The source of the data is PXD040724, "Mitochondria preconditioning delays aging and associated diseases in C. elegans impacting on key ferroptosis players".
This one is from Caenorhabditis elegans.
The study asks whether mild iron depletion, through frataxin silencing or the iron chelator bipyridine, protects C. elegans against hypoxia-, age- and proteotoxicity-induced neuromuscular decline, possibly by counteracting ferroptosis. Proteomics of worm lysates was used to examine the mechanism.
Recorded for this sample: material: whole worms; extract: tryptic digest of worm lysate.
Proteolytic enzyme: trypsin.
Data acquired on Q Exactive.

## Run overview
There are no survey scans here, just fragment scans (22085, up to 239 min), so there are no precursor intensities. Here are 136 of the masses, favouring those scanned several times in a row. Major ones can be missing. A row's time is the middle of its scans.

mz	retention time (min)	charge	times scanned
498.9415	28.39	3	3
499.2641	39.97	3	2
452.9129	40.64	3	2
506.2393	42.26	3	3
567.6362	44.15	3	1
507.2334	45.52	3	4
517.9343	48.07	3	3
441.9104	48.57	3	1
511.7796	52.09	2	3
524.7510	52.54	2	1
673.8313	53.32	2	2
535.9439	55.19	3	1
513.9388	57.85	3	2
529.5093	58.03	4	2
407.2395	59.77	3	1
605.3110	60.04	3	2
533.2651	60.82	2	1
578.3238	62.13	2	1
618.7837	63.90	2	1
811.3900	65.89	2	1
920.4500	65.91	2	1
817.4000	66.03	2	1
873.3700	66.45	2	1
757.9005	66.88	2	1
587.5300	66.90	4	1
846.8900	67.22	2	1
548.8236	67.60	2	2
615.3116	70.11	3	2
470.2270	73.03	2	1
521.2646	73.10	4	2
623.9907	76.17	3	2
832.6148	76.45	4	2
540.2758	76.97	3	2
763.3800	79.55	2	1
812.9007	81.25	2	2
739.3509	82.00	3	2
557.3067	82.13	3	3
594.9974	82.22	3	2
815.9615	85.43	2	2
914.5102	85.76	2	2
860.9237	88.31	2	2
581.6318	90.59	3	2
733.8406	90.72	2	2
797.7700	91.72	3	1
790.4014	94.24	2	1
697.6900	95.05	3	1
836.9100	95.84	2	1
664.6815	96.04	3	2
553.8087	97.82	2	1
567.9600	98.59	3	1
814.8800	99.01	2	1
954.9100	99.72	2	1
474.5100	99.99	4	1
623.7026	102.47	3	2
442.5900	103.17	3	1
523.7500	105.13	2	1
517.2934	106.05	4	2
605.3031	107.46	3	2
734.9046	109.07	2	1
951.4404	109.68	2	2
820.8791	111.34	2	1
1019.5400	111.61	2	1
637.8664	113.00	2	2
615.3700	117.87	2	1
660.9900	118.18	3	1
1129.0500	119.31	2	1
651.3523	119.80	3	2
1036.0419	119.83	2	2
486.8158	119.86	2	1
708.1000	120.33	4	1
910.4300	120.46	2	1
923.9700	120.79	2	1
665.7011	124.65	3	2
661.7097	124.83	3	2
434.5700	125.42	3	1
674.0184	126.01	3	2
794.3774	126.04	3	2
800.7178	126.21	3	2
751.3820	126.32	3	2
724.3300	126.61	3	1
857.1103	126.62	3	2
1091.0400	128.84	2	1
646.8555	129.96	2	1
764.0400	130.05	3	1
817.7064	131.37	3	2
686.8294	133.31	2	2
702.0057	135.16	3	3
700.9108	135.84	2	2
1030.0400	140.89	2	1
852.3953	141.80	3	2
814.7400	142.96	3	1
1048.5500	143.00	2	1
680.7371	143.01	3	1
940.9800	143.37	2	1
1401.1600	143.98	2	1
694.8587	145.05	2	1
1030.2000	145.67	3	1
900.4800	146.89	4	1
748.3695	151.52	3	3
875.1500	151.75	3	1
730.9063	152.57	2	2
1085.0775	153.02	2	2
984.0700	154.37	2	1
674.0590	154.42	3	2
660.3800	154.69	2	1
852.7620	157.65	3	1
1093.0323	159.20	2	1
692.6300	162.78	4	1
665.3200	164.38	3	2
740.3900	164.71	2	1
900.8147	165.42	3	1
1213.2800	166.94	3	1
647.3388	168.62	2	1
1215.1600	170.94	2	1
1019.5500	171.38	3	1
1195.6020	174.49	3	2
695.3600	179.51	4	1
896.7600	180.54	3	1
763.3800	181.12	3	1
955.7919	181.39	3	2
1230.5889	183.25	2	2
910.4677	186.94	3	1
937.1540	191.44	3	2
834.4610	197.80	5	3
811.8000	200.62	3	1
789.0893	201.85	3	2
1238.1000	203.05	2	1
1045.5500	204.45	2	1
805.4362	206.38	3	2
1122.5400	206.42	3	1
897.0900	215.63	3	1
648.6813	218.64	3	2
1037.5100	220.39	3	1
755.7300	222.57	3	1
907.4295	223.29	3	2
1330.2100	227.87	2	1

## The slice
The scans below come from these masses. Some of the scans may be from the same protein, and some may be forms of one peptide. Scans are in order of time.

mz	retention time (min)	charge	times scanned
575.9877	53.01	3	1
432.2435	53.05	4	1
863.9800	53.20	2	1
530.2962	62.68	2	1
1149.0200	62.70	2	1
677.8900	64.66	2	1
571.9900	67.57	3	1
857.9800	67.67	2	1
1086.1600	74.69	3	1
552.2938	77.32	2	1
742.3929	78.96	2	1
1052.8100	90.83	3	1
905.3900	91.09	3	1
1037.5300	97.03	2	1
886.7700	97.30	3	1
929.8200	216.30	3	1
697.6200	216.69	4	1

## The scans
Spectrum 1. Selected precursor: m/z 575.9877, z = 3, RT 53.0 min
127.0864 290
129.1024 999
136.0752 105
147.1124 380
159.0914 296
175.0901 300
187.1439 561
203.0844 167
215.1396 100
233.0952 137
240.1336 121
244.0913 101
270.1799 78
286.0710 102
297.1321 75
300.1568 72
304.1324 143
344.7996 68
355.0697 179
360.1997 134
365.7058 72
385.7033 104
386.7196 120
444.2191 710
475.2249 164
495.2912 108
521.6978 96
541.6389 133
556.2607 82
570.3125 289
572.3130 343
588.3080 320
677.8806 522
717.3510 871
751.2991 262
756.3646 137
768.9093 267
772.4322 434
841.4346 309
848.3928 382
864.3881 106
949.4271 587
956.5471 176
Assignment: NEKGELVALTVKPGDR
Posterior probability: 0.90
Alternatives: none
Protein: 10 kDa heat shock protein, mitochondrial (CELE_Y22D7AL.10, Q965Q1)
Ions assigned:
ion	m/z
y4	444.22
y5	572.31
y7	772.43
y7^2	386.72
y9	956.55
y13^2	677.88
b2	244.09
b7^2	385.70
b8	841.43
p-17^3	570.31

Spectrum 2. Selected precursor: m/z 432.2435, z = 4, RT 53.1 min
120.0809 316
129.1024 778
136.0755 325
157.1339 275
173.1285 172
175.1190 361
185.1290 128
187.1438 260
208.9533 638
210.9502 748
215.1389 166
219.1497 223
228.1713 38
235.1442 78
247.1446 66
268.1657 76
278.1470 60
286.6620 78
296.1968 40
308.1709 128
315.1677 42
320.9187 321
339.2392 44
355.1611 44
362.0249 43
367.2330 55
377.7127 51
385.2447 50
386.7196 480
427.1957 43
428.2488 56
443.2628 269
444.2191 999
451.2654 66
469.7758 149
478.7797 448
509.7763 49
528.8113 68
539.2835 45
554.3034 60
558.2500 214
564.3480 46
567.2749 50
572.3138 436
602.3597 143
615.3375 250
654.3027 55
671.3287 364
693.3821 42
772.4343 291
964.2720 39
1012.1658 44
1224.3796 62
The same neutral mass as scan 1, at another charge and at about the same time. Shared peaks include that scan's y4, y5, y7 and y7^2.
Assignment: NEKGELVALTVKPGDR
Posterior probability: 0.99
Alternatives: none
Protein: 10 kDa heat shock protein, mitochondrial (CELE_Y22D7AL.10, Q965Q1)
Ions assigned:
ion	m/z
y1	175.12
y4	444.22
y5	572.31
y5^2	286.66
y7	772.43
y7^2	386.72
y8^2	443.26
y9^2	478.78
b5	558.25
b6	671.33
b12^3	428.25
y4-17	427.20
y5-18	554.30
y5-17^2	278.15
y7-18^2	377.71
y9-18^2	469.78
b3-17	355.16
b6-17	654.30
internal AL-28	157.13
internal AL	185.13
internal LT-28	187.14
internal LT	215.14
internal VK	228.17
internal EKG	315.17
internal VALT	385.24

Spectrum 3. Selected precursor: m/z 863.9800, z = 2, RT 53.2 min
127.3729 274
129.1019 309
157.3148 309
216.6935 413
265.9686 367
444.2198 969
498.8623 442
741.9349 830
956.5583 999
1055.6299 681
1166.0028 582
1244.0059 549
Assignment: NEKGELVALTVKPGDR isolated at M+1
Posterior probability: 0.90
Alternatives: none
Protein: 10 kDa heat shock protein, mitochondrial (CELE_Y22D7AL.10, Q965Q1)
Ions assigned:
ion	m/z
y4	444.22
y9	956.56
y10	1055.63
y14^2	741.93

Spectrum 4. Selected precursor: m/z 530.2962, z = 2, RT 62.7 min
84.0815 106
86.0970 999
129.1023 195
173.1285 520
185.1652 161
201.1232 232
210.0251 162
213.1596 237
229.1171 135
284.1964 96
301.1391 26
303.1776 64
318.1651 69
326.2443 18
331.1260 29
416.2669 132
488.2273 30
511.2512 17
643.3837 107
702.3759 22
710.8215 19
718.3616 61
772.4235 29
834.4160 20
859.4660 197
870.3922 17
Assignment: SLSENIIAGR
Posterior probability: 0.99
Alternatives: none
Protein: Tetratricopeptide SHNi-TPR domain-containing protein (nasp-2, O17687)
Ions assigned:
ion	m/z
y3	303.18
y4	416.27
y6	643.38
y7	772.42
y8	859.47
b2	201.12
a2	173.13
internal SEN	331.13
imm(L/I)	86.10

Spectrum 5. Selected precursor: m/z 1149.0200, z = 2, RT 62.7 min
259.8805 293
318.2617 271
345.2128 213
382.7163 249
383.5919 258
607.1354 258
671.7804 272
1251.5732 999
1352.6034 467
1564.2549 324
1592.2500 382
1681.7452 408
Assignment: VAMTNVAEETTPSTDSATTNEK
Posterior probability: 0.60
Alternatives: none
Protein: Tetratricopeptide SHNi-TPR domain-containing protein (nasp-2, O17687), if the peptide is right
Ions assigned:
ion	m/z
y12	1251.57
y13	1352.60
y16	1681.75

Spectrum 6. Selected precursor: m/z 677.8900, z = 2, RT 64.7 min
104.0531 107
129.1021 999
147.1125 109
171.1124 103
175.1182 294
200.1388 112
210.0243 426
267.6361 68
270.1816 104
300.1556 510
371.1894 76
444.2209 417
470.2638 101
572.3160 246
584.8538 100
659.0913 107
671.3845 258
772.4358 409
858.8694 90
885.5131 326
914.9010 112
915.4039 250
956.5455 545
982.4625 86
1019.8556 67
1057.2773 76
Relative to scan 1, the neutral mass is about 371.18 Da lighter. Recurring here: that scan's y4, y5, y7 and y9. Moved by the same mass: scan 1's b8 to 470.26 (b5 here).
Assignment: GELVALTVKPGDR
Posterior probability: 0.99
Alternatives: none
Protein: 10 kDa heat shock protein, mitochondrial (CELE_Y22D7AL.10, Q965Q1)
Ions assigned:
ion	m/z
y1	175.12
y4	444.22
y5	572.32
y6	671.38
y7	772.44
y8	885.51
y9	956.55
y11^2	584.85
b3	300.16
b5	470.26
internal VA	171.11

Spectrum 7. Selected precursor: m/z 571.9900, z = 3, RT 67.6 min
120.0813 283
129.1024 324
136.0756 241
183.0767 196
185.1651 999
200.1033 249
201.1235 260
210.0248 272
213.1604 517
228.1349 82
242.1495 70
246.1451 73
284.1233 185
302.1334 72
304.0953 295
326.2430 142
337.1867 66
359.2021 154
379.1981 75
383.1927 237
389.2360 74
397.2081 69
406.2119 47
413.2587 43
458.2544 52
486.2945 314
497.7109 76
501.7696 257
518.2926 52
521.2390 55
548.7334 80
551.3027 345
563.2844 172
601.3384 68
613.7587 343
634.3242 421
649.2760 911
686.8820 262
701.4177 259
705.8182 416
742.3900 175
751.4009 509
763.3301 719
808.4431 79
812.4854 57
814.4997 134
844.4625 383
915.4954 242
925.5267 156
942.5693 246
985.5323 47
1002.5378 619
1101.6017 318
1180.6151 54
Assignment: VLEATVVSAGAGLRNEK
Posterior probability: 0.90
Alternatives: none
Protein: 10 kDa heat shock protein, mitochondrial (CELE_Y22D7AL.10, Q965Q1)
Ions assigned:
ion	m/z
y8	844.46
y9	915.50
y9^2	458.25
y10	1002.54
y10^2	501.77
y11	1101.60
y11^2	551.30
y14^2	686.88
y15^2	751.40
b2	213.16
y1-18	129.10
y15-18^2	742.39
a2	185.17
internal AGA	200.10
internal AGL	242.15
internal EAT-18	284.12
internal EAT	302.13

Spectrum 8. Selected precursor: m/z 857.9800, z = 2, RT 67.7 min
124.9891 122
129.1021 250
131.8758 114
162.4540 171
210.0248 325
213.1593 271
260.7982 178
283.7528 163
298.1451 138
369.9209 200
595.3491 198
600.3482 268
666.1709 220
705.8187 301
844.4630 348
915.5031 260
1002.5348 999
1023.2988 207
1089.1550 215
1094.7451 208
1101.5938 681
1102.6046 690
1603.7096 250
Assignment: VLEATVVSAGAGLRNEK isolated at M+1
Posterior probability: 0.90
Alternatives: none
Protein: 10 kDa heat shock protein, mitochondrial (CELE_Y22D7AL.10, Q965Q1)
Ions assigned:
ion	m/z
y8	844.46
y9	915.50
y10	1002.53
y11	1101.59
b2	213.16
y1-18	129.10
b6-18	595.35
y11 M+1	1102.60

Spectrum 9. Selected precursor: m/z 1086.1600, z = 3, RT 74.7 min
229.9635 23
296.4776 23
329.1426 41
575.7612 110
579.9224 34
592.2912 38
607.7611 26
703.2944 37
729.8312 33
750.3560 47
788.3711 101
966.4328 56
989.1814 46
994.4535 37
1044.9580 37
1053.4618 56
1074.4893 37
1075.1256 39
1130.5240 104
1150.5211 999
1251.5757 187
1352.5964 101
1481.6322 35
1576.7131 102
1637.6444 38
Assignment: NVDSTGEEKVAMTNVAEETTPSTDSATTNEK
Posterior probability: 0.90
Alternatives: none
Protein: Tetratricopeptide SHNi-TPR domain-containing protein (nasp-2, O17687)
Ions assigned:
ion	m/z
y5	592.29
y7	750.36
y9	966.43
y10	1053.46
y11	1150.52
y11^2	575.76
y12	1251.58
y13	1352.60
y14	1481.63
b3	329.14
b7	703.29
b11	1130.52
b15^2	788.37
b14-18^2	729.83
b19-18^2	994.45
b20-18^2	1044.96

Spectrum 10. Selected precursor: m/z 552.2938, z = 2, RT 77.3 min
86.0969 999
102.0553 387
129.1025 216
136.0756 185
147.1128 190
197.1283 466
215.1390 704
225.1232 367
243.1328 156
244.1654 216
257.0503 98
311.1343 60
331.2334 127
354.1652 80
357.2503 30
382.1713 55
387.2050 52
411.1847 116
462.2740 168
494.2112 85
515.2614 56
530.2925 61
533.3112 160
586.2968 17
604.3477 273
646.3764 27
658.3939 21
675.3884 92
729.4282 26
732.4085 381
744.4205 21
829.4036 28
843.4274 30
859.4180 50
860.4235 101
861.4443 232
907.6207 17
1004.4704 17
Assignment: ELEGAAAMLAK
Posterior probability: 0.99
Alternatives: none
Protein: Tetratricopeptide SHNi-TPR domain-containing protein (nasp-2, O17687)
Ions assigned:
ion	m/z
y1	147.11
y3	331.23
y4	462.27
y5	533.31
y6	604.35
y7	675.39
y8	732.41
y9	861.44
b2	243.13
y1-18	129.10
b2-18	225.12
b3-18	354.17
b4-18	411.18
a1	102.06
a2	215.14
internal AAML	387.21
imm(L/I)	86.10

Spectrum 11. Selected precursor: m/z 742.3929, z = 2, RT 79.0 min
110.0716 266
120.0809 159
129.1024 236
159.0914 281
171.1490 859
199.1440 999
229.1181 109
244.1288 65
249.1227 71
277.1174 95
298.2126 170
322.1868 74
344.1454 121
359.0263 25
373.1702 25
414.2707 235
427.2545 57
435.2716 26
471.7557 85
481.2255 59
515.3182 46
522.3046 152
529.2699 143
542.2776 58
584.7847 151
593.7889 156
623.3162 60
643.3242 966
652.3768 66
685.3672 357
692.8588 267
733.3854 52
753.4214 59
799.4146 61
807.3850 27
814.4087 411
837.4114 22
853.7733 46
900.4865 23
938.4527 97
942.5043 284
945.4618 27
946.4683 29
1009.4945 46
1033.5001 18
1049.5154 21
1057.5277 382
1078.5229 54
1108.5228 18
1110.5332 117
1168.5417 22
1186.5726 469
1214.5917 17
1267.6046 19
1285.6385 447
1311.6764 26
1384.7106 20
Assignment: VVVEDKEYSIFR
Posterior probability: 0.99
Alternatives: none
Protein: 10 kDa heat shock protein, mitochondrial (CELE_Y22D7AL.10, Q965Q1)
Ions assigned:
ion	m/z
y2	322.19
y3	435.27
y4	522.30
y5	685.37
y6	814.41
y7	942.50
y7^2	471.76
y8	1057.53
y8^2	529.27
y9	1186.57
y9^2	593.79
y10	1285.64
y10^2	643.32
y11	1384.71
y11^2	692.86
b2	199.14
b3	298.21
b4	427.25
b5	542.28
b7	799.41
b9	1049.52
y9-18^2	584.78
b8-17	945.46
a2	171.15
p-18^2	733.39
internal VE	229.12
internal DK	244.13
internal VED	344.15
internal EDK	373.17
imm(F)	120.08
b8-17 M+1	946.47

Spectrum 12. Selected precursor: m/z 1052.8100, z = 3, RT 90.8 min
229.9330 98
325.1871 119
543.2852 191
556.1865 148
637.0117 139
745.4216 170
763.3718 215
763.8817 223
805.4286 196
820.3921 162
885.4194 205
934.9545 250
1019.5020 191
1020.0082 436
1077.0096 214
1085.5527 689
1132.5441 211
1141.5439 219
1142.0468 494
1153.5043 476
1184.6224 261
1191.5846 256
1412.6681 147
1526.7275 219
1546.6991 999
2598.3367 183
Assignment: MAEGEEEVQDGIVEN[+0.9840]PEDVPQDERAEIK
Posterior probability: 0.35
Alternatives: MAEGEEEVQ[+0.9840]DGIVENPEDVPQDERAEIK 0.10; MAEGEEEVQDGIVENPEDVPQDERAEIK isolated at M+1 0.05
Protein: Tetratricopeptide SHNi-TPR domain-containing protein (nasp-2, O17687), if the peptide is right
Ions assigned for the leading candidate:
ion	m/z
y6	745.42
y9	1085.55
y9^2	543.29
y10	1184.62
y13^2	763.37
y15^2	885.42
y16^2	934.95
y18^2	1020.01
y20^2	1141.54
y20-18^2	1132.54
internal VPQ	325.19
y20^2 M+1	1142.05

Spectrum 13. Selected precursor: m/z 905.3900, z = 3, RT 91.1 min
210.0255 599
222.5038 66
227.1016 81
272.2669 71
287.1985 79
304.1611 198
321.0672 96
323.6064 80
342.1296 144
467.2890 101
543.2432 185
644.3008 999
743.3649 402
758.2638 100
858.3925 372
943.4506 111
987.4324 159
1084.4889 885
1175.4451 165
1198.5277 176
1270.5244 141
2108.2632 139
Assignment: MAEGEEEVQDGIVENPEDVPQDER
Posterior probability: 0.90
Alternatives: none
Protein: Tetratricopeptide SHNi-TPR domain-containing protein (nasp-2, O17687)
Ions assigned:
ion	m/z
y2	304.16
y5	644.30
y6	743.36
y7	858.39
y8	987.43
y9	1084.49
y10	1198.53
b11	1175.45
b7-18	758.26
b12-18	1270.52
internal PE	227.10
internal PED	342.13

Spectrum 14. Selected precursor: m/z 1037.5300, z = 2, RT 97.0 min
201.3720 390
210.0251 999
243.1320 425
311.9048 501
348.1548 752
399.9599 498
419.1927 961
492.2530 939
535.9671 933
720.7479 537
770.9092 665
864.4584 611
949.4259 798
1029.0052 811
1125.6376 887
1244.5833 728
Assignment: [+42.0106]-SAFADSTNIIAHDKETIAK
Posterior probability: 0.60
Alternatives: none
Protein: Tetratricopeptide SHNi-TPR domain-containing protein (nasp-2, O17687), if the peptide is right
Ions assigned:
ion	m/z
b3	348.15
b4	419.19
b9	949.43
p-17^2	1029.01

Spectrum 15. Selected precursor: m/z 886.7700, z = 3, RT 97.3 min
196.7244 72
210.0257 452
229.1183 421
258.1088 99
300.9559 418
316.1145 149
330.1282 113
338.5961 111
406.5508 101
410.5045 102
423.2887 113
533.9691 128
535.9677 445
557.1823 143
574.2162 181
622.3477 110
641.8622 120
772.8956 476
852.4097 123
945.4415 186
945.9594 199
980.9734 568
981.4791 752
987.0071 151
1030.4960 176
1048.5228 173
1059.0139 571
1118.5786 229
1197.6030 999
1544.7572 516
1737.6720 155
Assignment: VEEALGVASEEPETVADEAVKTEQK
Posterior probability: 0.90
Alternatives: none
Protein: Tetratricopeptide SHNi-TPR domain-containing protein (nasp-2, O17687)
Ions assigned:
ion	m/z
y10	1118.58
y14	1544.76
y14^2	772.90
y17^2	945.44
y18^2	980.97
y19^2	1030.50
y20^2	1059.01
b2	229.12
internal ADE	316.11
internal EEA	330.13
y18^2 M+1	981.48

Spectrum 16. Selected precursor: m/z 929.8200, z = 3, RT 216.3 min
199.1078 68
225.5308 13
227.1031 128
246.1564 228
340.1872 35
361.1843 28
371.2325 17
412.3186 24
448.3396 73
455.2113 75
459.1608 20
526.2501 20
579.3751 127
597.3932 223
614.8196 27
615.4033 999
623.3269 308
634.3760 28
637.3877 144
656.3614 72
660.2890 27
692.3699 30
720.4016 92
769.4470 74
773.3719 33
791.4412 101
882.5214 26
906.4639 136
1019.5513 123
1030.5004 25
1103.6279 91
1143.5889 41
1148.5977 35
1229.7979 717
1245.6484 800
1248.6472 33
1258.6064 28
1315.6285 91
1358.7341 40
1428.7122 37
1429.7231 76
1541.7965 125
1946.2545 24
Assignment: SDIQSEIKELDGIIPELDAFIVDAR isolated at M+1
Posterior probability: 0.99
Alternatives: none
Protein: Tetratricopeptide SHNi-TPR domain-containing protein (nasp-2, O17687)
Ions assigned:
ion	m/z
y2	246.16
y3	361.18
y6	720.40
y7	791.44
y8	906.46
y9	1019.55
y10	1148.60
y11	1245.65
y11^2	623.33
y12	1358.73
b6	660.29
b7	773.37
b9	1030.50
b10	1143.59
b11	1258.61
b12	1315.63
b13	1428.71
b14	1541.80
y11-17^2	614.82
internal PE-28	199.11
internal PE	227.10
internal IPE	340.19
internal PELD	455.21
internal PELDA	526.25
b13 M+1	1429.72

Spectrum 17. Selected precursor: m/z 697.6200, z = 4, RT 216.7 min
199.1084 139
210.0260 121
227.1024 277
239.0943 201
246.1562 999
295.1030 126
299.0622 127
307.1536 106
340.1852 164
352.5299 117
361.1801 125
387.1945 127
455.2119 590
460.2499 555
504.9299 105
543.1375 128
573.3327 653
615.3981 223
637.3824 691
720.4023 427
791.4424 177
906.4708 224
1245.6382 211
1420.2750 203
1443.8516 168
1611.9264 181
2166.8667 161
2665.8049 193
Assignment: SDIQSEIKELDGIIPELDAFIVDAR isolated at M+1
Posterior probability: 0.90
Alternatives: none
Protein: Tetratricopeptide SHNi-TPR domain-containing protein (nasp-2, O17687)
Ions assigned:
ion	m/z
y2	246.16
y3	361.18
y4	460.25
y5	573.33
y6	720.40
y7	791.44
y8	906.47
y11	1245.64
internal PE-28	199.11
internal PE	227.10
internal IPE	340.19
internal PELD	455.21

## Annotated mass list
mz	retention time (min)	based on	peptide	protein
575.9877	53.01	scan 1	NEKGELVALTVKPGDR	10 kDa heat shock protein, mitochondrial (Q965Q1)
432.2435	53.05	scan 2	NEKGELVALTVKPGDR	10 kDa heat shock protein, mitochondrial (Q965Q1)
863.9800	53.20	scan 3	NEKGELVALTVKPGDR isolated at M+1	10 kDa heat shock protein, mitochondrial (Q965Q1)
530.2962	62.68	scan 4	SLSENIIAGR	nasp-2
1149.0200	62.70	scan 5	VAMTNVAEETTPSTDSATTNEK (uncertain)	nasp-2, if the peptide is right
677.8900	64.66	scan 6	GELVALTVKPGDR	10 kDa heat shock protein, mitochondrial (Q965Q1)
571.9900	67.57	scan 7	VLEATVVSAGAGLRNEK	10 kDa heat shock protein, mitochondrial (Q965Q1)
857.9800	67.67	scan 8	VLEATVVSAGAGLRNEK isolated at M+1	10 kDa heat shock protein, mitochondrial (Q965Q1)
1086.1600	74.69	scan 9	NVDSTGEEKVAMTNVAEETTPSTDSATTNEK	nasp-2
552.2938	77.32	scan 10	ELEGAAAMLAK	nasp-2
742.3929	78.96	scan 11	VVVEDKEYSIFR	10 kDa heat shock protein, mitochondrial (Q965Q1)
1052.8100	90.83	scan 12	MAEGEEEVQDGIVEN[+0.9840]PEDVPQDERAEIK (only a guess)	nasp-2, if the peptide is right
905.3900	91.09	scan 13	MAEGEEEVQDGIVENPEDVPQDER	nasp-2
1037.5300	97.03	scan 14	[+42.0106]-SAFADSTNIIAHDKETIAK (uncertain)	nasp-2, if the peptide is right
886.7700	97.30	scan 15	VEEALGVASEEPETVADEAVKTEQK	nasp-2
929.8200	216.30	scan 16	SDIQSEIKELDGIIPELDAFIVDAR isolated at M+1	nasp-2
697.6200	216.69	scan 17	SDIQSEIKELDGIIPELDAFIVDAR isolated at M+1	nasp-2

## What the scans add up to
- Scans 1, 2, 3, 6, 7, 8 and 11: 4 peptides of 10 kDa heat shock protein, mitochondrial (CELE_Y22D7AL.10, Q965Q1). These scans cover residues 48-77 and 88-99 of its 108 residues.
- Scans 4, 9, 10, 13, 15, 16 and 17: 6 peptides of Tetratricopeptide SHNi-TPR domain-containing protein (nasp-2, O17687). These scans cover residues 21-51, 136-145, 210-233, 240-264, 471-495 and 511-521 of its 582 residues. Scans 5, 12 and 14 may belong here too.